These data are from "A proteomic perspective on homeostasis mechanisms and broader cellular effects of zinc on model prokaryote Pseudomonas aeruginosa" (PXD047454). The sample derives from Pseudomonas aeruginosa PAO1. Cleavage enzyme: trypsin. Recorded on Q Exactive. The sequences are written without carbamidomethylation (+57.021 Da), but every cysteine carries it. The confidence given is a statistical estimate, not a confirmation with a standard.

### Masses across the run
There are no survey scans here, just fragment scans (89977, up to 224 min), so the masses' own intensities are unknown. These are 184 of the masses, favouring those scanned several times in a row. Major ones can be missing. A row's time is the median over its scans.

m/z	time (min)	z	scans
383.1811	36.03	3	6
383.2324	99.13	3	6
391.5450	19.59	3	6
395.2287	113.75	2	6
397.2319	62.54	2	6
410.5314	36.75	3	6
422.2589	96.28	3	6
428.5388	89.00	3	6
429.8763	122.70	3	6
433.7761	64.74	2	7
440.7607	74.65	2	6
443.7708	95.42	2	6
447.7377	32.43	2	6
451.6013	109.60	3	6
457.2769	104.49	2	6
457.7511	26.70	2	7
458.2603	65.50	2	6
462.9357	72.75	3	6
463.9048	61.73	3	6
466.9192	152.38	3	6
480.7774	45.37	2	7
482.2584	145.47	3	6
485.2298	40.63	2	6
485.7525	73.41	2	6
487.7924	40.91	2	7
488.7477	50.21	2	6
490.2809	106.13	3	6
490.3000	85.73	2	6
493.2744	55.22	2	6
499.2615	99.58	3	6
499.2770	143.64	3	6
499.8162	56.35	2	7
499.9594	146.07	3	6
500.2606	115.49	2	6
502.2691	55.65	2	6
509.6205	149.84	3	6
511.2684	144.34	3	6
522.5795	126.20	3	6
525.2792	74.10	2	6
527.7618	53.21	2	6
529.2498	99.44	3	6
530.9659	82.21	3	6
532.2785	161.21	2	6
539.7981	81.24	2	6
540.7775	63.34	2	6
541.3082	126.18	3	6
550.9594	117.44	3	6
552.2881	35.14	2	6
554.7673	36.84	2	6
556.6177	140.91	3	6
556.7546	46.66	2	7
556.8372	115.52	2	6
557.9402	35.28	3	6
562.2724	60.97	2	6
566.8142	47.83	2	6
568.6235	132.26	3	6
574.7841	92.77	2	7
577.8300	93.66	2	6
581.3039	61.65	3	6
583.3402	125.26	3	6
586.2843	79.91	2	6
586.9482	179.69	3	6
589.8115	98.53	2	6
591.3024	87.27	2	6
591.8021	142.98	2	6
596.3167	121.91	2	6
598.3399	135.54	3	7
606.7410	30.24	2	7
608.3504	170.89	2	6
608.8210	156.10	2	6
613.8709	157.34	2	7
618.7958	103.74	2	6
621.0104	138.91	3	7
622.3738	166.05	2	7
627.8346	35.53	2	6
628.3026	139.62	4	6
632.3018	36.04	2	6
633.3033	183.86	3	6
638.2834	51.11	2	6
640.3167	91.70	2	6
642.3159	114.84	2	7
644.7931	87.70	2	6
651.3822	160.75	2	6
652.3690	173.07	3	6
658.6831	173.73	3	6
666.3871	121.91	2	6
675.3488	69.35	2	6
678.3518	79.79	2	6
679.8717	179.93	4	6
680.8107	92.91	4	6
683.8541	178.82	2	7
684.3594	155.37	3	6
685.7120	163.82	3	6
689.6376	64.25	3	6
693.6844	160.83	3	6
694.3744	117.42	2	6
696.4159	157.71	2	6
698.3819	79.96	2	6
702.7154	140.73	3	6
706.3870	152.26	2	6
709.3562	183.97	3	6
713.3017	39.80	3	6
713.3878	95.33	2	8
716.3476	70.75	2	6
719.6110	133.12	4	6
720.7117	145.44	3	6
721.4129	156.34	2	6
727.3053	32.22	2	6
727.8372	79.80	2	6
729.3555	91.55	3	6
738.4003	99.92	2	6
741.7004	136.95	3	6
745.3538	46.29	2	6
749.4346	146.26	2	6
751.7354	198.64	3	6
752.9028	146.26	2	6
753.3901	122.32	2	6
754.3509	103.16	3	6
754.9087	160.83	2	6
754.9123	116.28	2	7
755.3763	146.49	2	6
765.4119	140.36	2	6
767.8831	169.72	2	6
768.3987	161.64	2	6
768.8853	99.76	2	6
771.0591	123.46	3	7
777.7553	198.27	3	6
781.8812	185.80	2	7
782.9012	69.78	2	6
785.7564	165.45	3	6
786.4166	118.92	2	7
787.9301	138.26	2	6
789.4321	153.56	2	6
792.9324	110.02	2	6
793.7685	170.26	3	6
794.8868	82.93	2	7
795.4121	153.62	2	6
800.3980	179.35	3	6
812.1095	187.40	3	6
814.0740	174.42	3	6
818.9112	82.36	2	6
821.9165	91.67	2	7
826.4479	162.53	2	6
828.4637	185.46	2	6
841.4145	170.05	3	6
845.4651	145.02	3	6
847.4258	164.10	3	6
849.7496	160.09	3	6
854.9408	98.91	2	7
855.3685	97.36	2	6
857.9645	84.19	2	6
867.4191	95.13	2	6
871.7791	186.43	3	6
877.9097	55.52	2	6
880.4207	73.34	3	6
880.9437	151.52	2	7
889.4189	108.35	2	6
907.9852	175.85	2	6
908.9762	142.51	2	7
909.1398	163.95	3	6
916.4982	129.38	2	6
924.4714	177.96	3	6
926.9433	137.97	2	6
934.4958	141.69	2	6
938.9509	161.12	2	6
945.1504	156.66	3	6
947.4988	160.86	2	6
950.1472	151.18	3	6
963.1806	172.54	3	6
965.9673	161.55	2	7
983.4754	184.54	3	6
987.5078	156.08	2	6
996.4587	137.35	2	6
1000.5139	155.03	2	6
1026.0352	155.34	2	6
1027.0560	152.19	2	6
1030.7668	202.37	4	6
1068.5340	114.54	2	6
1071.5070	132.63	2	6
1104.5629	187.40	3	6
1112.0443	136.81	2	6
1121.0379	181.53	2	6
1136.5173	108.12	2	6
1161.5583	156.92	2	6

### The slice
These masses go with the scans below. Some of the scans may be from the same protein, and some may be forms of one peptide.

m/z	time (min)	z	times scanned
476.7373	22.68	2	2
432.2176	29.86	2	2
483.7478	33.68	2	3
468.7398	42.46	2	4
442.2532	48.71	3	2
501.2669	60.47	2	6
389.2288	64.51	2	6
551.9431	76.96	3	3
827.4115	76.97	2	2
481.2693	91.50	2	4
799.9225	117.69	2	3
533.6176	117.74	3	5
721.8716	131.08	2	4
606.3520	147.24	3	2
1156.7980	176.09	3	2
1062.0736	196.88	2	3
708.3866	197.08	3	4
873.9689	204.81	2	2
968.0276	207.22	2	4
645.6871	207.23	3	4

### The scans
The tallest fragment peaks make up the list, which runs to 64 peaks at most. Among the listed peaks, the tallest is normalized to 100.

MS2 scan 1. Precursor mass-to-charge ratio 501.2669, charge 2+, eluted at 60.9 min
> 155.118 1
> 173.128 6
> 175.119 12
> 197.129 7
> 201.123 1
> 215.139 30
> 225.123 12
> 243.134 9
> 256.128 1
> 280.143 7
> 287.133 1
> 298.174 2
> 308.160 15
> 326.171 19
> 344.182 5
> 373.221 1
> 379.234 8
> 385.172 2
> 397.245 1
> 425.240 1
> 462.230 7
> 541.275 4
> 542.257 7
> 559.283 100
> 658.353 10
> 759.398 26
Call: ELTVPSAER
Reliability: firm, 99%
Source protein: Carbamoyl phosphate synthase large chain (carB, P38100)
Peak annotations:
> 155.118 1 = unknown
> 173.128 6 = int. TV-CO
> 175.119 12 = y1
> 197.129 7 = int. VP
> 201.123 1 = int. TV
> 215.139 30 = a2
> 225.123 12 = b2-H2O
> 243.134 9 = b2
> 256.128 1 = int. PSA
> 280.143 7 = y5^2+
> 287.133 1 = y2-NH3
> 298.174 2 = int. TVP
> 308.160 15 = unknown
> 326.171 19 = b3-H2O
> 344.182 5 = b3
> 373.221 1 = unknown
> 379.234 8 = unknown
> 385.172 2 = int. PSAE
> 397.245 1 = unknown
> 425.240 1 = b4-H2O
> 462.230 7 = y4
> 541.275 4 = y5-H2O
> 542.257 7 = y5-NH3
> 559.283 100 = y5
> 658.353 10 = y6
> 759.398 26 = y7

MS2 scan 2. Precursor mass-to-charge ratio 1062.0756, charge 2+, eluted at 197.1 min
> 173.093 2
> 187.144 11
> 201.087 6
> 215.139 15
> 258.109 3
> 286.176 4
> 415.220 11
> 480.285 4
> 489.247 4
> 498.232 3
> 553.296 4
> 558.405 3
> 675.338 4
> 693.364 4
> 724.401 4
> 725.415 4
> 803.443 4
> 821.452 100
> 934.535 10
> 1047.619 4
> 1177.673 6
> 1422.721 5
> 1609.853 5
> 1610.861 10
Call: TLAEVGFTQEIIPPFFSVK
Reliability: firm, 99%
Source protein: Carbamoyl phosphate synthase large chain (carB, P38100)
Peak annotations:
> 173.093 2 = int. AE-CO
> 187.144 11 = a2
> 201.087 6 = int. AE
> 215.139 15 = b2
> 258.109 3 = int. QE
> 286.176 4 = b3
> 415.220 11 = b4
> 480.285 4 = y4
> 489.247 4 = int. PPFF
> 498.232 3 = unknown
> 553.296 4 = b6-H2O
> 558.405 3 = unknown
> 675.338 4 = unknown
> 693.364 4 = unknown
> 724.401 4 = y6
> 725.415 4 = unknown
> 803.443 4 = y7-H2O
> 821.452 100 = y7
> 934.535 10 = y8
> 1047.619 4 = y9
> 1177.673 6 = unknown
> 1422.721 5 = unknown
> 1609.853 5 = y14
> 1610.861 10 = unknown

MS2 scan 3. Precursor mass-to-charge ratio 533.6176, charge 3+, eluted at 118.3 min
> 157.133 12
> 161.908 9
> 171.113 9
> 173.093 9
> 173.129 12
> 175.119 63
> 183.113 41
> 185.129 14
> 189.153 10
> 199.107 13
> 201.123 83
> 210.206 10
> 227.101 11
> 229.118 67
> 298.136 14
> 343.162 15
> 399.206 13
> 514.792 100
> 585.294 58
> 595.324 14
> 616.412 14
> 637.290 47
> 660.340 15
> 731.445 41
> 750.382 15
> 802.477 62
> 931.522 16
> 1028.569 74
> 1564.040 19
Call: LDLNDPEADSILKR
Reliability: firm, 99%
Source protein: Carbamoyl phosphate synthase large chain (carB, P38100)
Peak annotations:
> 157.133 12 = unknown
> 161.908 9 = unknown
> 171.113 9 = unknown
> 173.093 9 = unknown
> 173.129 12 = unknown
> 175.119 63 = y1
> 183.113 41 = unknown
> 185.129 14 = unknown
> 189.153 10 = unknown
> 199.107 13 = int. PE-CO
> 201.123 83 = a2
> 210.206 10 = unknown
> 227.101 11 = int. PE
> 229.118 67 = b2
> 298.136 14 = unknown
> 343.162 15 = int. DLN
> 399.206 13 = unknown
> 514.792 100 = y9^2+
> 585.294 58 = unknown
> 595.324 14 = unknown
> 616.412 14 = y5
> 637.290 47 = unknown
> 660.340 15 = unknown
> 731.445 41 = y6
> 750.382 15 = unknown
> 802.477 62 = y7
> 931.522 16 = y8
> 1028.569 74 = y9
> 1564.040 19 = unknown

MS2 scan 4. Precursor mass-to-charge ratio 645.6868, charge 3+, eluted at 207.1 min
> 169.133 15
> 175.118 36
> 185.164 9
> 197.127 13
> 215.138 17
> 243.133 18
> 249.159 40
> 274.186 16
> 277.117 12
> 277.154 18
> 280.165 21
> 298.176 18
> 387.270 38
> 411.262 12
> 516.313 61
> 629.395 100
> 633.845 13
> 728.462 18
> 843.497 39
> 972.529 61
Call: LYFEPVTLEDVLEIVR
Reliability: firm, 99%
Source protein: Carbamoyl phosphate synthase large chain (carB, P38100)
Peak annotations:
> 169.133 15 = int. PV-CO
> 175.118 36 = y1
> 185.164 9 = unknown
> 197.127 13 = int. PV
> 215.138 17 = int. TL
> 243.133 18 = int. LE
> 249.159 40 = a2
> 274.186 16 = y2
> 277.117 12 = int. FE
> 277.154 18 = b2
> 280.165 21 = int. PVT-H2O
> 298.176 18 = int. PVT
> 387.270 38 = y3
> 411.262 12 = int. PVTL
> 516.313 61 = y4
> 629.395 100 = y5
> 633.845 13 = unknown
> 728.462 18 = y6
> 843.497 39 = y7
> 972.529 61 = y8

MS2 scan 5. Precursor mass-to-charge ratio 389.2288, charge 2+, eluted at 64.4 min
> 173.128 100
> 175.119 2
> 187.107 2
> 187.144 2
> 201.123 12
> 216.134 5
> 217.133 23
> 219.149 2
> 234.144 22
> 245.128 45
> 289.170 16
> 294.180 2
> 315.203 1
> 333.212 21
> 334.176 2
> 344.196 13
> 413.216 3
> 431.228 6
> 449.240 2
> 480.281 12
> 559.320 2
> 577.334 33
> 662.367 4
Call: TVPFVSK
Reliability: firm, 98%
Source protein: Carbamoyl phosphate synthase large chain (carB, P38100)
Peak annotations:
> 173.128 100 = a2
> 175.119 2 = unknown
> 187.107 2 = int. VS
> 187.144 2 = unknown
> 201.123 12 = b2
> 216.134 5 = y2-H2O
> 217.133 23 = int. PF-CO
> 219.149 2 = unknown
> 234.144 22 = y2
> 245.128 45 = int. PF
> 289.170 16 = y5^2+
> 294.180 2 = unknown
> 315.203 1 = y3-H2O
> 333.212 21 = y3
> 334.176 2 = int. FVS
> 344.196 13 = int. VPF
> 413.216 3 = unknown
> 431.228 6 = int. PFVS
> 449.240 2 = unknown
> 480.281 12 = y4
> 559.320 2 = y5-H2O
> 577.334 33 = y5
> 662.367 4 = unknown

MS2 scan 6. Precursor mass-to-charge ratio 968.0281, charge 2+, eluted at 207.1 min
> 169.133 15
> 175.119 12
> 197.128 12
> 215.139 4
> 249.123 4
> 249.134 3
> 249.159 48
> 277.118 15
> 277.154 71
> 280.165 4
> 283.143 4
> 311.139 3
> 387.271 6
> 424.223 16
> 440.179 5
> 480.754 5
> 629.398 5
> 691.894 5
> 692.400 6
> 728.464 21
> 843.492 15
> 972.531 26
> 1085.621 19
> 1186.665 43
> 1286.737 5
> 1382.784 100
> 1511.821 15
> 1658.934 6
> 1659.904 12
Same neutral mass as scan 4, at another charge and at about the same time. The peaks in common include scan 4's b2, y1, y3, y5, y6, y7 and y8.
Call: LYFEPVTLEDVLEIVR
Reliability: firm, 99%
Source protein: Carbamoyl phosphate synthase large chain (carB, P38100)
Peak annotations:
> 169.133 15 = int. PV-CO
> 175.119 12 = y1
> 197.128 12 = int. PV
> 215.139 4 = int. TL
> 249.123 4 = int. FE-CO
> 249.134 3 = unknown
> 249.159 48 = a2
> 277.118 15 = int. FE
> 277.154 71 = b2
> 280.165 4 = unknown
> 283.143 4 = int. YF-CO
> 311.139 3 = int. YF
> 387.271 6 = y3
> 424.223 16 = b3
> 440.179 5 = int. YFE
> 480.754 5 = unknown
> 629.398 5 = y5
> 691.894 5 = y12^2+
> 692.400 6 = y12^2+ iso1
> 728.464 21 = y6
> 843.492 15 = y7
> 972.531 26 = y8
> 1085.621 19 = y9
> 1186.665 43 = y10
> 1286.737 5 = unknown
> 1382.784 100 = y12
> 1511.821 15 = y13
> 1658.934 6 = unknown
> 1659.904 12 = unknown

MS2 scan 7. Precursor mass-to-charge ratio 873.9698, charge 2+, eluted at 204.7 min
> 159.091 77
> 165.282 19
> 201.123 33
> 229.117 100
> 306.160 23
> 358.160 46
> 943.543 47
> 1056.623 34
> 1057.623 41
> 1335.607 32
Call: IDEWFLVQIEDLVK
Reliability: good, 90%
Source protein: Carbamoyl phosphate synthase large chain (carB, P38100)
Peak annotations:
> 159.091 77 = imm(W)
> 165.282 19 = unknown
> 201.123 33 = a2
> 229.117 100 = b2
> 306.160 23 = unknown
> 358.160 46 = b3
> 943.543 47 = y8
> 1056.623 34 = y9
> 1057.623 41 = y9 iso1
> 1335.607 32 = unknown

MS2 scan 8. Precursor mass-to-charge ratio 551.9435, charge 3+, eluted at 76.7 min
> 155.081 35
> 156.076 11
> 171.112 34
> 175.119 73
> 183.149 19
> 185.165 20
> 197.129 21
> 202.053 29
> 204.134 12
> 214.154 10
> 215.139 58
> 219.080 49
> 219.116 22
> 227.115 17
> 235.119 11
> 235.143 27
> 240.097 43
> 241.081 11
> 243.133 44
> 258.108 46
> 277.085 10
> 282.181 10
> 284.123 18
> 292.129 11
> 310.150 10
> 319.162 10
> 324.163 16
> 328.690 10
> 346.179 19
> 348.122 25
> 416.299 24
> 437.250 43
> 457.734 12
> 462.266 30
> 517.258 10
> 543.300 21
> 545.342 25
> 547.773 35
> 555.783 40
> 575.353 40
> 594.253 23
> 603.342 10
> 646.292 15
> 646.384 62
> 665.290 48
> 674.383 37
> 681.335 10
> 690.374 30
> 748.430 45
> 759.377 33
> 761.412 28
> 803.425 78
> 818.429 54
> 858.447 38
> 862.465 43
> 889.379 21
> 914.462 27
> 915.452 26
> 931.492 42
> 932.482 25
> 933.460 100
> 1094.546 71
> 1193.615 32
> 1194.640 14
Call: AM[Oxidation]EIVYQEEELKR
Reliability: firm, 99%
Source protein: Carbamoyl phosphate synthase large chain (carB, P38100)
Peak annotations:
> 155.081 35 = b2-CH4SO
> 156.076 11 = unknown
> 171.112 34 = unknown
> 175.119 73 = y1
> 183.149 19 = unknown
> 185.165 20 = unknown
> 197.129 21 = unknown
> 202.053 29 = unknown
> 204.134 12 = unknown
> 214.154 10 = unknown
> 215.139 58 = unknown
> 219.080 49 = b2
> 219.116 22 = unknown
> 227.115 17 = unknown
> 235.119 11 = unknown
> 235.143 27 = unknown
> 240.097 43 = unknown
> 241.081 11 = unknown
> 243.133 44 = unknown
> 258.108 46 = unknown
> 277.085 10 = unknown
> 282.181 10 = unknown
> 284.123 18 = b3-CH4SO
> 292.129 11 = unknown
> 310.150 10 = unknown
> 319.162 10 = unknown
> 324.163 16 = unknown
> 328.690 10 = y5-H2O^2+
> 346.179 19 = unknown
> 348.122 25 = b3
> 416.299 24 = y3
> 437.250 43 = unknown
> 457.734 12 = y7-NH3^2+
> 462.266 30 = unknown
> 517.258 10 = unknown
> 543.300 21 = unknown
> 545.342 25 = y4
> 547.773 35 = y8^2+
> 555.783 40 = unknown
> 575.353 40 = unknown
> 594.253 23 = unknown
> 603.342 10 = unknown
> 646.292 15 = unknown
> 646.384 62 = unknown
> 665.290 48 = unknown
> 674.383 37 = y5
> 681.335 10 = unknown
> 690.374 30 = unknown
> 748.430 45 = unknown
> 759.377 33 = unknown
> 761.412 28 = unknown
> 803.425 78 = y6
> 818.429 54 = unknown
> 858.447 38 = unknown
> 862.465 43 = unknown
> 889.379 21 = unknown
> 914.462 27 = y7-NH3
> 915.452 26 = unknown
> 931.492 42 = y7
> 932.482 25 = unknown
> 933.460 100 = unknown
> 1094.546 71 = y8
> 1193.615 32 = y9
> 1194.640 14 = unknown

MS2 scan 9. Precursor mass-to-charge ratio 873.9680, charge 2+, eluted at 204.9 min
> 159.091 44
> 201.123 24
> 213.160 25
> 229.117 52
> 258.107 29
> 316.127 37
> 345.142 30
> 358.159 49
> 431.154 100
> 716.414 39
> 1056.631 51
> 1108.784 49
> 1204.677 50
The same precursor as scan 7 and at about the same time. Shared peaks include that scan's b2, b3 and y9.
Call: IDEWFLVQIEDLVK
Reliability: good, 90%
Source protein: Carbamoyl phosphate synthase large chain (carB, P38100)
Peak annotations:
> 159.091 44 = imm(W)
> 201.123 24 = a2
> 213.160 25 = int. LV
> 229.117 52 = b2
> 258.107 29 = unknown
> 316.127 37 = int. EW
> 345.142 30 = unknown
> 358.159 49 = b3
> 431.154 100 = int. DEW
> 716.414 39 = y6
> 1056.631 51 = y9
> 1108.784 49 = unknown
> 1204.677 50 = unknown

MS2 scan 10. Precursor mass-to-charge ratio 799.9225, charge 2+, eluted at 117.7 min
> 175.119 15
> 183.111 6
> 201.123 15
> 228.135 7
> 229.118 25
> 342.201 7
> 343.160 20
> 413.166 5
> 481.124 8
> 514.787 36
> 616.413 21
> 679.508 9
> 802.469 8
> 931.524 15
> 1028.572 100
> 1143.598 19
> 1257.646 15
Same neutral mass as scan 3, in a different charge state. Recurring here: that scan's b2, y1, y5, y7, y8, y9 and y9^2+.
Call: LDLNDPEADSILKR
Reliability: firm, 99%
Source protein: Carbamoyl phosphate synthase large chain (carB, P38100)
Peak annotations:
> 175.119 15 = y1
> 183.111 6 = unknown
> 201.123 15 = a2
> 228.135 7 = int. LN
> 229.118 25 = b2
> 342.201 7 = b3
> 343.160 20 = int. DLN
> 413.166 5 = int. DPEA
> 481.124 8 = unknown
> 514.787 36 = y9^2+
> 616.413 21 = y5
> 679.508 9 = unknown
> 802.469 8 = y7
> 931.524 15 = y8
> 1028.572 100 = y9
> 1143.598 19 = y10
> 1257.646 15 = y11

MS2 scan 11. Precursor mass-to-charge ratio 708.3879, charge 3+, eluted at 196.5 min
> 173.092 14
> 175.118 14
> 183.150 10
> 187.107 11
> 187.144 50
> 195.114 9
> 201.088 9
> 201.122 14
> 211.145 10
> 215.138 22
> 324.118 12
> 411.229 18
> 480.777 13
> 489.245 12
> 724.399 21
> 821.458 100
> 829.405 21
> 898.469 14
Same neutral mass as scan 2, at another charge. Recurring here: scan 2's b2, y6 and y7.
Call: TLAEVGFTQEIIPPFFSVK
Reliability: tentative, 60%
Source protein: Carbamoyl phosphate synthase large chain (carB, P38100), if the peptide is right
Peak annotations:
> 173.092 14 = int. AE-CO
> 175.118 14 = unknown
> 183.150 10 = int. IP-CO
> 187.107 11 = int. SV
> 187.144 50 = a2
> 195.114 9 = int. PP
> 201.088 9 = int. AE
> 201.122 14 = unknown
> 211.145 10 = int. IP
> 215.138 22 = b2
> 324.118 12 = unknown
> 411.229 18 = y7^2+
> 480.777 13 = unknown
> 489.245 12 = unknown
> 724.399 21 = y6
> 821.458 100 = y7
> 829.405 21 = unknown
> 898.469 14 = unknown

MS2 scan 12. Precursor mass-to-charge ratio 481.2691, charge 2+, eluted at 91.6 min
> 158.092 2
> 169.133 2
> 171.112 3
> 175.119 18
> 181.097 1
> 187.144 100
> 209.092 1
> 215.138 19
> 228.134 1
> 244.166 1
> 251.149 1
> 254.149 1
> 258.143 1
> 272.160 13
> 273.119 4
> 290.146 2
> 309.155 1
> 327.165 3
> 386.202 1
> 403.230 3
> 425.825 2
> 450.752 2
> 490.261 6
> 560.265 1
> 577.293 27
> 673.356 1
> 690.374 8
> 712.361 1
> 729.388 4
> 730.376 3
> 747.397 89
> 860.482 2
Call: TLGLSSIDR
Reliability: firm, 99%
Source protein: Carbamoyl phosphate synthase large chain (carB, P38100)
Peak annotations:
> 158.092 2 = y1-NH3
> 169.133 2 = unknown
> 171.112 3 = int. LG
> 175.119 18 = y1
> 181.097 1 = unknown
> 187.144 100 = a2
> 209.092 1 = unknown
> 215.138 19 = b2
> 228.134 1 = unknown
> 244.166 1 = a3
> 251.149 1 = unknown
> 254.149 1 = b3-H2O
> 258.143 1 = int. GLS
> 272.160 13 = b3
> 273.119 4 = y2-NH3
> 290.146 2 = y2
> 309.155 1 = unknown
> 327.165 3 = unknown
> 386.202 1 = y3-NH3
> 403.230 3 = y3
> 425.825 2 = unknown
> 450.752 2 = unknown
> 490.261 6 = y4
> 560.265 1 = y5-NH3
> 577.293 27 = y5
> 673.356 1 = y6-NH3
> 690.374 8 = y6
> 712.361 1 = unknown
> 729.388 4 = y7-H2O
> 730.376 3 = y7-NH3
> 747.397 89 = y7
> 860.482 2 = y8

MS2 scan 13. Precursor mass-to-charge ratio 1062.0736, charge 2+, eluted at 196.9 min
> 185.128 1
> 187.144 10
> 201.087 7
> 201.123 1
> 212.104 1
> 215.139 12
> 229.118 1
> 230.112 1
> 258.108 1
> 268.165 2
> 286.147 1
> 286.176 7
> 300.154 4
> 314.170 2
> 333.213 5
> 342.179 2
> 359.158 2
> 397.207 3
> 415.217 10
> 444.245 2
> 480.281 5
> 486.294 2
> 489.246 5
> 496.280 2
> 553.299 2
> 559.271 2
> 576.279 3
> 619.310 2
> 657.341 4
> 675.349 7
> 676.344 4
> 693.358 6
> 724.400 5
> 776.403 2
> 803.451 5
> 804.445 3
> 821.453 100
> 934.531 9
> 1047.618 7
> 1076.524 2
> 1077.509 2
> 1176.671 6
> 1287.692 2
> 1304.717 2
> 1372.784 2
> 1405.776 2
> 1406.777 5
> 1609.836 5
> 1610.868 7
The same precursor as scan 2 and at about the same time. Shared peaks include that scan's b2, b3, b4, y4, y6, y7, y8 and y9.
Call: TLAEVGFTQEIIPPFFSVK
Reliability: firm, 99%
Source protein: Carbamoyl phosphate synthase large chain (carB, P38100)
Peak annotations:
> 185.128 1 = int. LA
> 187.144 10 = a2
> 201.087 7 = int. AE
> 201.123 1 = int. EV-CO
> 212.104 1 = int. TQ-H2O
> 215.139 12 = b2
> 229.118 1 = int. EV
> 230.112 1 = int. TQ
> 258.108 1 = int. QE
> 268.165 2 = b3-H2O
> 286.147 1 = unknown
> 286.176 7 = b3
> 300.154 4 = int. AEV
> 314.170 2 = int. LAE
> 333.213 5 = y3
> 342.179 2 = int. PPF
> 359.158 2 = int. TQE
> 397.207 3 = b4-H2O
> 415.217 10 = b4
> 444.245 2 = unknown
> 480.281 5 = y4
> 486.294 2 = unknown
> 489.246 5 = int. PPFF
> 496.280 2 = b5-H2O
> 553.299 2 = b6-H2O
> 559.271 2 = unknown
> 576.279 3 = int. PPFFS
> 619.310 2 = unknown
> 657.341 4 = unknown
> 675.349 7 = int. PPFFSV
> 676.344 4 = unknown
> 693.358 6 = unknown
> 724.400 5 = y6
> 776.403 2 = unknown
> 803.451 5 = y7-H2O
> 804.445 3 = unknown
> 821.453 100 = y7
> 934.531 9 = y8
> 1047.618 7 = y9
> 1076.524 2 = b10
> 1077.509 2 = unknown
> 1176.671 6 = y10
> 1287.692 2 = y11-NH3
> 1304.717 2 = y11
> 1372.784 2 = unknown
> 1405.776 2 = y12
> 1406.777 5 = unknown
> 1609.836 5 = unknown
> 1610.868 7 = unknown

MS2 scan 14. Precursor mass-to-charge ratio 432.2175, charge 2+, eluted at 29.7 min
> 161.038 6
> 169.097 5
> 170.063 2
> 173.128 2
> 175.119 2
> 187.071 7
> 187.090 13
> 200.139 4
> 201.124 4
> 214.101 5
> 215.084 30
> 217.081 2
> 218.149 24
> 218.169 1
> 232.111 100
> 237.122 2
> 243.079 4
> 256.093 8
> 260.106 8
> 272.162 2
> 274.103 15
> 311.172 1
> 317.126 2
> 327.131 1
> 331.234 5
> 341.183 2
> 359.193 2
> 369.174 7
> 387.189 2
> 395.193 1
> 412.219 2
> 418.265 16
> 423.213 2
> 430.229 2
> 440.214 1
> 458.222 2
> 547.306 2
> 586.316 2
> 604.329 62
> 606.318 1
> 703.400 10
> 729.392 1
Call: CVGESLAK
Reliability: firm, 99%
Source protein: Carbamoyl phosphate synthase large chain (carB, P38100)
Peak annotations:
> 161.038 6 = unknown
> 169.097 5 = unknown
> 170.063 2 = unknown
> 173.128 2 = unknown
> 175.119 2 = unknown
> 187.071 7 = int. GE
> 187.090 13 = unknown
> 200.139 4 = y2-H2O
> 201.124 4 = y2-NH3
> 214.101 5 = unknown
> 215.084 30 = unknown
> 217.081 2 = int. ES
> 218.149 24 = y2
> 218.169 1 = unknown
> 232.111 100 = a2
> 237.122 2 = unknown
> 243.079 4 = unknown
> 256.093 8 = int. GES-H2O
> 260.106 8 = b2
> 272.162 2 = int. SLA
> 274.103 15 = int. GES
> 311.172 1 = unknown
> 317.126 2 = b3
> 327.131 1 = unknown
> 331.234 5 = y3
> 341.183 2 = unknown
> 359.193 2 = unknown
> 369.174 7 = unknown
> 387.189 2 = int. GESL
> 395.193 1 = unknown
> 412.219 2 = unknown
> 418.265 16 = y4
> 423.213 2 = p-H2O^2+
> 430.229 2 = unknown
> 440.214 1 = unknown
> 458.222 2 = unknown
> 547.306 2 = y5
> 586.316 2 = y6-H2O
> 604.329 62 = y6
> 606.318 1 = unknown
> 703.400 10 = y7
> 729.392 1 = unknown

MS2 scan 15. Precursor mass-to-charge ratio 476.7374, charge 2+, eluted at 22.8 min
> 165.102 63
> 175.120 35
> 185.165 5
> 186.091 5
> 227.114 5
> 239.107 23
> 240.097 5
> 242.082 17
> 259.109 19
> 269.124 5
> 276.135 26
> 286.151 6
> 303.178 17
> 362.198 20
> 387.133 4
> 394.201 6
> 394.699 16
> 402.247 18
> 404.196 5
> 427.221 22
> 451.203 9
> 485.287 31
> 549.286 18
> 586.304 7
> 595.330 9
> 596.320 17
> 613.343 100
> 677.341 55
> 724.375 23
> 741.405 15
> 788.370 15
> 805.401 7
Call: FQQM[Oxidation]VQR
Reliability: firm, 99%
Source protein: Carbamoyl phosphate synthase large chain (carB, P38100)
Peak annotations:
> 165.102 63 = unknown
> 175.120 35 = y1
> 185.165 5 = unknown
> 186.091 5 = unknown
> 227.114 5 = unknown
> 239.107 23 = unknown
> 240.097 5 = unknown
> 242.082 17 = unknown
> 259.109 19 = b2-NH3
> 269.124 5 = unknown
> 276.135 26 = b2
> 286.151 6 = y2-NH3
> 303.178 17 = y2
> 362.198 20 = unknown
> 387.133 4 = unknown
> 394.201 6 = unknown
> 394.699 16 = unknown
> 402.247 18 = y3
> 404.196 5 = b3
> 427.221 22 = unknown
> 451.203 9 = unknown
> 485.287 31 = y4-CH4SO
> 549.286 18 = y4
> 586.304 7 = b5-CH4SO
> 595.330 9 = unknown
> 596.320 17 = unknown
> 613.343 100 = y5-CH4SO
> 677.341 55 = y5
> 724.375 23 = unknown
> 741.405 15 = y6-CH4SO
> 788.370 15 = y6-NH3
> 805.401 7 = y6

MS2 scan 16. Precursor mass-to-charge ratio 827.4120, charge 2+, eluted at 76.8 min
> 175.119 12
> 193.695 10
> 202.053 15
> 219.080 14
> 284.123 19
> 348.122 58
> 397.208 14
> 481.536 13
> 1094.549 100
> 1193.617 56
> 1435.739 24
The same neutral mass as scan 8, in a different charge state and at about the same time. Shared peaks include that scan's b2, b3, y1, y8 and y9.
Call: AM[Oxidation]EIVYQEEELKR
Reliability: good, 90%
Source protein: Carbamoyl phosphate synthase large chain (carB, P38100)
Peak annotations:
> 175.119 12 = y1
> 193.695 10 = unknown
> 202.053 15 = unknown
> 219.080 14 = b2
> 284.123 19 = b3-CH4SO
> 348.122 58 = b3
> 397.208 14 = b4-CH4SO
> 481.536 13 = unknown
> 1094.549 100 = y8
> 1193.617 56 = y9
> 1435.739 24 = y11

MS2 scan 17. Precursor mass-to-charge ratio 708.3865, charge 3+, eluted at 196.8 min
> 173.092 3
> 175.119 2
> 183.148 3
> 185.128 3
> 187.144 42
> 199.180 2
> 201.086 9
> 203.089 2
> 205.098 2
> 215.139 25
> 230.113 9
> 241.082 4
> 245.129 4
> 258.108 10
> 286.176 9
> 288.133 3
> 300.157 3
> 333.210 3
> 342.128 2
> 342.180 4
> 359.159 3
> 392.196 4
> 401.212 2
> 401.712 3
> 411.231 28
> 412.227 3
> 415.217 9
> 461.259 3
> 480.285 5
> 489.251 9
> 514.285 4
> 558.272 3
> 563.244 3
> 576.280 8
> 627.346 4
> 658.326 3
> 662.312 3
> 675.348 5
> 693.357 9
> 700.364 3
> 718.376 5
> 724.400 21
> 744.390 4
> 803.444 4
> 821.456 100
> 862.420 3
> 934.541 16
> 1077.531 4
Same neutral mass as scan 2, in a different charge state and at about the same time. Recurring here: that scan's b2, b3, b4, y4, y6, y7 and y8.
Call: TLAEVGFTQEIIPPFFSVK
Reliability: firm, 99%
Source protein: Carbamoyl phosphate synthase large chain (carB, P38100)
Peak annotations:
> 173.092 3 = int. AE-CO
> 175.119 2 = unknown
> 183.148 3 = unknown
> 185.128 3 = int. LA
> 187.144 42 = a2
> 199.180 2 = unknown
> 201.086 9 = int. AE
> 203.089 2 = unknown
> 205.098 2 = int. GF
> 215.139 25 = b2
> 230.113 9 = int. TQ
> 241.082 4 = unknown
> 245.129 4 = int. PF
> 258.108 10 = int. QE
> 286.176 9 = b3
> 288.133 3 = unknown
> 300.157 3 = int. AEV
> 333.210 3 = y3
> 342.128 2 = unknown
> 342.180 4 = int. PPF
> 359.159 3 = unknown
> 392.196 4 = int. PFF
> 401.212 2 = unknown
> 401.712 3 = unknown
> 411.231 28 = y7^2+
> 412.227 3 = unknown
> 415.217 9 = b4
> 461.259 3 = unknown
> 480.285 5 = y4
> 489.251 9 = int. PPFF
> 514.285 4 = b5
> 558.272 3 = unknown
> 563.244 3 = unknown
> 576.280 8 = int. PPFFS
> 627.346 4 = y5
> 658.326 3 = unknown
> 662.312 3 = unknown
> 675.348 5 = int. PPFFSV
> 693.357 9 = unknown
> 700.364 3 = b7-H2O
> 718.376 5 = b7
> 724.400 21 = y6
> 744.390 4 = unknown
> 803.444 4 = y7-H2O
> 821.456 100 = y7
> 862.420 3 = unknown
> 934.541 16 = y8
> 1077.531 4 = unknown

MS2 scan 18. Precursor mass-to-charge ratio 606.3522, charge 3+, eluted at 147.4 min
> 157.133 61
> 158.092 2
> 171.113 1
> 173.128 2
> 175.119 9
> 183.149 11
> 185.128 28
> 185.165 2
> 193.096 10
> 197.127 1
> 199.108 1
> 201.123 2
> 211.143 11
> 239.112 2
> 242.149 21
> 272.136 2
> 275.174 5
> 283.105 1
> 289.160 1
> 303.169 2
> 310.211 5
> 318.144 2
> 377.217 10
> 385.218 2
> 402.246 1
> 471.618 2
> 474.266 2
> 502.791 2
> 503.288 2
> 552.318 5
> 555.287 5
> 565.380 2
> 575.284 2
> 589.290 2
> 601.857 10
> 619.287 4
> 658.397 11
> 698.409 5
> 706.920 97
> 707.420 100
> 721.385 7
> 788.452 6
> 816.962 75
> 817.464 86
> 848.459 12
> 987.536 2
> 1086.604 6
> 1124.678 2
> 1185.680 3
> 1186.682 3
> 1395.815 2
Call: AIGYPLVVRPSYVLGGR
Reliability: firm, 99%
Source protein: Carbamoyl phosphate synthase large chain (carB, P38100)
Peak annotations:
> 157.133 61 = a2
> 158.092 2 = y1-NH3
> 171.113 1 = int. IG
> 173.128 2 = unknown
> 175.119 9 = y1
> 183.149 11 = int. PL-CO
> 185.128 28 = b2
> 185.165 2 = unknown
> 193.096 10 = unknown
> 197.127 1 = unknown
> 199.108 1 = unknown
> 201.123 2 = unknown
> 211.143 11 = int. PL
> 239.112 2 = unknown
> 242.149 21 = b3
> 272.136 2 = y3-NH3
> 275.174 5 = unknown
> 283.105 1 = unknown
> 289.160 1 = y3
> 303.169 2 = unknown
> 310.211 5 = int. PLV
> 318.144 2 = int. GYP
> 377.217 10 = unknown
> 385.218 2 = y4-NH3
> 402.246 1 = y4
> 471.618 2 = unknown
> 474.266 2 = unknown
> 502.791 2 = y9^2+
> 503.288 2 = unknown
> 552.318 5 = y10^2+
> 555.287 5 = unknown
> 565.380 2 = int. PLVVR
> 575.284 2 = unknown
> 589.290 2 = unknown
> 601.857 10 = y11^2+
> 619.287 4 = unknown
> 658.397 11 = y12^2+
> 698.409 5 = y13-NH3^2+
> 706.920 97 = y13^2+
> 707.420 100 = y13^2+ iso1
> 721.385 7 = unknown
> 788.452 6 = y14^2+
> 816.962 75 = y15^2+
> 817.464 86 = y15^2+ iso1
> 848.459 12 = y8
> 987.536 2 = y9-NH3
> 1086.604 6 = y10-NH3
> 1124.678 2 = unknown
> 1185.680 3 = y11-NH3
> 1186.682 3 = y11-NH3 iso1
> 1395.815 2 = y13-NH3

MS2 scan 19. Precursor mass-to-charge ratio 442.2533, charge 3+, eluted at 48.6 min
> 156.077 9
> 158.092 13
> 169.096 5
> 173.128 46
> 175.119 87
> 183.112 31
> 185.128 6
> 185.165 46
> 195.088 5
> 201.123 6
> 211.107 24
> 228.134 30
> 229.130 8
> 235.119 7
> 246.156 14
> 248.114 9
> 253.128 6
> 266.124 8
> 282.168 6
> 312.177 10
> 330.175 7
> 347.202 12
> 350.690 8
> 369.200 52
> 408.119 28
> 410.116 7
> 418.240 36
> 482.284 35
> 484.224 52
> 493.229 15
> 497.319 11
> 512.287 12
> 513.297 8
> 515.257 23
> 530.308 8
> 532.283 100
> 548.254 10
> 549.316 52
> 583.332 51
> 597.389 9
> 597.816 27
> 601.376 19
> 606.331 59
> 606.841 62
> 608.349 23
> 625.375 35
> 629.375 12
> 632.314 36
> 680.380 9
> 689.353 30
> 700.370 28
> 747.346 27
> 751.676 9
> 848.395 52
Call: LNLRQPANATAR
Reliability: firm, 99%
Source protein: Carbamoyl phosphate synthase large chain (carB, P38100)
Peak annotations:
> 156.077 9 = unknown
> 158.092 13 = y1-NH3
> 169.096 5 = int. PA
> 173.128 46 = unknown
> 175.119 87 = y1
> 183.112 31 = unknown
> 185.128 6 = unknown
> 185.165 46 = unknown
> 195.088 5 = unknown
> 201.123 6 = unknown
> 211.107 24 = b2-NH3
> 228.134 30 = b2
> 229.130 8 = y2-NH3
> 235.119 7 = unknown
> 246.156 14 = y2
> 248.114 9 = unknown
> 253.128 6 = unknown
> 266.124 8 = unknown
> 282.168 6 = unknown
> 312.177 10 = unknown
> 330.175 7 = y3-NH3
> 347.202 12 = y3
> 350.690 8 = y7^2+
> 369.200 52 = unknown
> 408.119 28 = unknown
> 410.116 7 = unknown
> 418.240 36 = y4
> 482.284 35 = unknown
> 484.224 52 = unknown
> 493.229 15 = unknown
> 497.319 11 = b4
> 512.287 12 = unknown
> 513.297 8 = unknown
> 515.257 23 = y5-NH3
> 530.308 8 = unknown
> 532.283 100 = y5
> 548.254 10 = unknown
> 549.316 52 = y10^2+
> 583.332 51 = unknown
> 597.389 9 = unknown
> 597.816 27 = y11-NH3^2+
> 601.376 19 = unknown
> 606.331 59 = y11^2+
> 606.841 62 = unknown
> 608.349 23 = b5-NH3
> 625.375 35 = b5
> 629.375 12 = unknown
> 632.314 36 = unknown
> 680.380 9 = unknown
> 689.353 30 = unknown
> 700.370 28 = y7
> 747.346 27 = unknown
> 751.676 9 = unknown
> 848.395 52 = unknown

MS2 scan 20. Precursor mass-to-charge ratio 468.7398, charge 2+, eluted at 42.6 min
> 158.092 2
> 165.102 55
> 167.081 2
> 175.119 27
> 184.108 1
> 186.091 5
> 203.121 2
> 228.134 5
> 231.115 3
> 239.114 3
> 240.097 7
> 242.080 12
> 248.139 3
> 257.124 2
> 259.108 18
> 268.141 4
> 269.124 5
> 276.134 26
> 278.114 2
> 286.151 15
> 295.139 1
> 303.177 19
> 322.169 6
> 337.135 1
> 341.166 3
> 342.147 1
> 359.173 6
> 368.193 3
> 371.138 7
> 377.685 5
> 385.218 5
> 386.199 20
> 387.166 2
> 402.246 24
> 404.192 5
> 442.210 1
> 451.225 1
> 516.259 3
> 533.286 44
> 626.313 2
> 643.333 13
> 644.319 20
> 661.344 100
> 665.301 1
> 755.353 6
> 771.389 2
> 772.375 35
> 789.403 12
Relative to scan 15, the neutral mass is about 16.00 Da lighter. Recurring here: scan 15's b2, b3, y1, y2 and y3. Moved by the same mass: that scan's y4 to 533.286, y5 to 661.344, y6 to 789.403.
Call: FQQMVQR
Reliability: firm, 99%
Source protein: Carbamoyl phosphate synthase large chain (carB, P38100)
Peak annotations:
> 158.092 2 = y1-NH3
> 165.102 55 = unknown
> 167.081 2 = unknown
> 175.119 27 = y1
> 184.108 1 = unknown
> 186.091 5 = unknown
> 203.121 2 = int. MV-CO
> 228.134 5 = int. VQ
> 231.115 3 = int. MV
> 239.114 3 = unknown
> 240.097 7 = unknown
> 242.080 12 = unknown
> 248.139 3 = a2
> 257.124 2 = int. QQ
> 259.108 18 = b2-NH3
> 268.141 4 = unknown
> 269.124 5 = unknown
> 276.134 26 = b2
> 278.114 2 = unknown
> 286.151 15 = y2-NH3
> 295.139 1 = unknown
> 303.177 19 = y2
> 322.169 6 = unknown
> 337.135 1 = unknown
> 341.166 3 = unknown
> 342.147 1 = unknown
> 359.173 6 = int. QMV
> 368.193 3 = unknown
> 371.138 7 = unknown
> 377.685 5 = unknown
> 385.218 5 = y3-NH3
> 386.199 20 = unknown
> 387.166 2 = b3-NH3
> 402.246 24 = y3
> 404.192 5 = b3
> 442.210 1 = unknown
> 451.225 1 = unknown
> 516.259 3 = y4-NH3
> 533.286 44 = y4
> 626.313 2 = unknown
> 643.333 13 = unknown
> 644.319 20 = y5-NH3
> 661.344 100 = y5
> 665.301 1 = unknown
> 755.353 6 = unknown
> 771.389 2 = unknown
> 772.375 35 = y6-NH3
> 789.403 12 = y6

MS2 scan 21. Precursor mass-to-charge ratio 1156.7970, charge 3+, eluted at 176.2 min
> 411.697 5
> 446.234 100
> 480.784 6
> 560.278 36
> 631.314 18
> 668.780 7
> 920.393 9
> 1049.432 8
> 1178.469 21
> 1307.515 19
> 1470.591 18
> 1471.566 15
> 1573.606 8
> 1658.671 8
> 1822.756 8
Call: VDTCAAEFATDTAYMYSTYEEECEANPSSR
Reliability: good, 90%
Source protein: Carbamoyl phosphate synthase large chain (carB, P38100)
Peak annotations:
> 411.697 5 = unknown
> 446.234 100 = y4
> 480.784 6 = unknown
> 560.278 36 = y5
> 631.314 18 = y6
> 668.780 7 = unknown
> 920.393 9 = y8
> 1049.432 8 = y9
> 1178.469 21 = y10
> 1307.515 19 = y11
> 1470.591 18 = y12
> 1471.566 15 = unknown
> 1573.606 8 = unknown
> 1658.671 8 = y14
> 1822.756 8 = unknown

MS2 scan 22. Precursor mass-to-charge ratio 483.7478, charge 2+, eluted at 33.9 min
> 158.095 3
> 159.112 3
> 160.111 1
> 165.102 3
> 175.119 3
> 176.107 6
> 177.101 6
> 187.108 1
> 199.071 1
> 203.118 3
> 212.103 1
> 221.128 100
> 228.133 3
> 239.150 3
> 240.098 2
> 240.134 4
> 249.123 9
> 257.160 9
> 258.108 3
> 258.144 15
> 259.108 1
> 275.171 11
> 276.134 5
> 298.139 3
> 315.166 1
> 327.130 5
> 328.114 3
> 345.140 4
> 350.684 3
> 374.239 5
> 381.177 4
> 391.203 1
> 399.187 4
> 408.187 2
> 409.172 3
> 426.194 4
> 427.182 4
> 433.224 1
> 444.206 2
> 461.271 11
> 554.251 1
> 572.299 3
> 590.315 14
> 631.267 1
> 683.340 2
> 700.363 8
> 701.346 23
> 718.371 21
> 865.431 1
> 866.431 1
Call: TFQESVQK
Reliability: firm, 99%
Source protein: Carbamoyl phosphate synthase large chain (carB, P38100)
Peak annotations:
> 158.095 3 = unknown
> 159.112 3 = int. SV-CO
> 160.111 1 = unknown
> 165.102 3 = unknown
> 175.119 3 = unknown
> 176.107 6 = unknown
> 177.101 6 = unknown
> 187.108 1 = int. SV
> 199.071 1 = unknown
> 203.118 3 = unknown
> 212.103 1 = unknown
> 221.128 100 = a2
> 228.133 3 = int. VQ
> 239.150 3 = unknown
> 240.098 2 = int. QE-H2O
> 240.134 4 = unknown
> 249.123 9 = b2
> 257.160 9 = y2-H2O
> 258.108 3 = int. QE
> 258.144 15 = y2-NH3
> 259.108 1 = unknown
> 275.171 11 = y2
> 276.134 5 = int. FQ
> 298.139 3 = unknown
> 315.166 1 = int. SVQ
> 327.130 5 = int. QES-H2O
> 328.114 3 = unknown
> 345.140 4 = int. QES
> 350.684 3 = y6-H2O^2+
> 374.239 5 = y3
> 381.177 4 = unknown
> 391.203 1 = unknown
> 399.187 4 = unknown
> 408.187 2 = unknown
> 409.172 3 = unknown
> 426.194 4 = unknown
> 427.182 4 = unknown
> 433.224 1 = y7^2+
> 444.206 2 = int. QESV
> 461.271 11 = y4
> 554.251 1 = unknown
> 572.299 3 = y5-H2O
> 590.315 14 = y5
> 631.267 1 = unknown
> 683.340 2 = unknown
> 700.363 8 = y6-H2O
> 701.346 23 = y6-NH3
> 718.371 21 = y6
> 865.431 1 = y7
> 866.431 1 = y7 iso1

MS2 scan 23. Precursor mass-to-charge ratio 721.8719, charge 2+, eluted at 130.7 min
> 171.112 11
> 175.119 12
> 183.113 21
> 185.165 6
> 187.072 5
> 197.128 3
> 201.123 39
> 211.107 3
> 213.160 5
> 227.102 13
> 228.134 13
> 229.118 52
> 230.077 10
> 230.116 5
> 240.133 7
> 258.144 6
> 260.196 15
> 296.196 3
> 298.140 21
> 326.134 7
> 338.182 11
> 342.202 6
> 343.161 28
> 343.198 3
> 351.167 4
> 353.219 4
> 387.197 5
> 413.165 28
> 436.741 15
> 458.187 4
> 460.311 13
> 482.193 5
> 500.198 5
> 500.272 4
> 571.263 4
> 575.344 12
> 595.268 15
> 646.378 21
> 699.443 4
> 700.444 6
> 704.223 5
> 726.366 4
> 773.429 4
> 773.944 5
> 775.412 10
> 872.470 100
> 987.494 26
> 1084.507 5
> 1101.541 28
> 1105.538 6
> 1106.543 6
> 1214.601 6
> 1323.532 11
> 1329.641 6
Relative to scan 10, this peptide measures about 156.10 Da lighter. The peaks in common include that scan's b2 and b3. Moved by the same mass, divided by the ion's charge: scan 10's y5 to 460.311 (y4 here), y7 to 646.378 (y6 here), y8 to 775.412 (y7 here), y9 to 872.470 (y8 here), y9^2+ to 436.741 (y8^2+ here).
Call: LDLNDPEADSILK
Reliability: firm, 99%
Source protein: Carbamoyl phosphate synthase large chain (carB, P38100)
Peak annotations:
> 171.112 11 = unknown
> 175.119 12 = unknown
> 183.113 21 = unknown
> 185.165 6 = unknown
> 187.072 5 = int. AD
> 197.128 3 = unknown
> 201.123 39 = a2
> 211.107 3 = b2-H2O
> 213.160 5 = unknown
> 227.102 13 = int. PE
> 228.134 13 = int. LN
> 229.118 52 = b2
> 230.077 10 = int. ND
> 230.116 5 = unknown
> 240.133 7 = unknown
> 258.144 6 = unknown
> 260.196 15 = y2
> 296.196 3 = unknown
> 298.140 21 = int. PEA
> 326.134 7 = unknown
> 338.182 11 = unknown
> 342.202 6 = b3
> 343.161 28 = int. DLN
> 343.198 3 = unknown
> 351.167 4 = unknown
> 353.219 4 = unknown
> 387.197 5 = unknown
> 413.165 28 = int. DPEA
> 436.741 15 = y8^2+
> 458.187 4 = int. DLND
> 460.311 13 = y4
> 482.193 5 = unknown
> 500.198 5 = int. PEADS
> 500.272 4 = unknown
> 571.263 4 = b5
> 575.344 12 = y5
> 595.268 15 = unknown
> 646.378 21 = y6
> 699.443 4 = unknown
> 700.444 6 = unknown
> 704.223 5 = unknown
> 726.366 4 = unknown
> 773.429 4 = unknown
> 773.944 5 = unknown
> 775.412 10 = y7
> 872.470 100 = y8
> 987.494 26 = y9
> 1084.507 5 = y10-NH3
> 1101.541 28 = y10
> 1105.538 6 = unknown
> 1106.543 6 = unknown
> 1214.601 6 = unknown
> 1323.532 11 = unknown
> 1329.641 6 = y12

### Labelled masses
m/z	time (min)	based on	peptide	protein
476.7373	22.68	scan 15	FQQM[Oxidation]VQR	carB
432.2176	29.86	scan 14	CVGESLAK	carB
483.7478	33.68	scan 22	TFQESVQK	carB
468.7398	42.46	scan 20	FQQMVQR	carB
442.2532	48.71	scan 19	LNLRQPANATAR	carB
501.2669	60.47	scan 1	ELTVPSAER	carB
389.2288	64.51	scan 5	TVPFVSK	carB
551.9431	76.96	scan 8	AM[Oxidation]EIVYQEEELKR	carB
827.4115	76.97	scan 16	AM[Oxidation]EIVYQEEELKR	carB
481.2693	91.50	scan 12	TLGLSSIDR	carB
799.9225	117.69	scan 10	LDLNDPEADSILKR	carB
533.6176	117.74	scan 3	LDLNDPEADSILKR	carB
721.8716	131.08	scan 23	LDLNDPEADSILK	carB
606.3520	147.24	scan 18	AIGYPLVVRPSYVLGGR	carB
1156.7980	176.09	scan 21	VDTCAAEFATDTAYMYSTYEEECEANPSSR	carB
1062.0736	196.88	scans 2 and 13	TLAEVGFTQEIIPPFFSVK	carB
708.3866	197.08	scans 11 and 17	TLAEVGFTQEIIPPFFSVK	carB
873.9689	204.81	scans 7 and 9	IDEWFLVQIEDLVK	carB
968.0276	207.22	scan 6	LYFEPVTLEDVLEIVR	carB
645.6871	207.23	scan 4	LYFEPVTLEDVLEIVR	carB

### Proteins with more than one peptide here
- Scans 1, 2, 3, 4, 5, 6, 7, 8, 9, 10, 12, 13, 14, 15, 16, 17, 18, 19, 20, 21, 22 and 23: 15 peptides of Carbamoyl phosphate synthase large chain (carB, P38100). These scans cover residues 390-397, 413-435, 458-471, 478-486, 529-558, 615-630, 677-695, 706-735, 848-862 and 872-890 of its 1073 residues. Scan 11 may belong here too.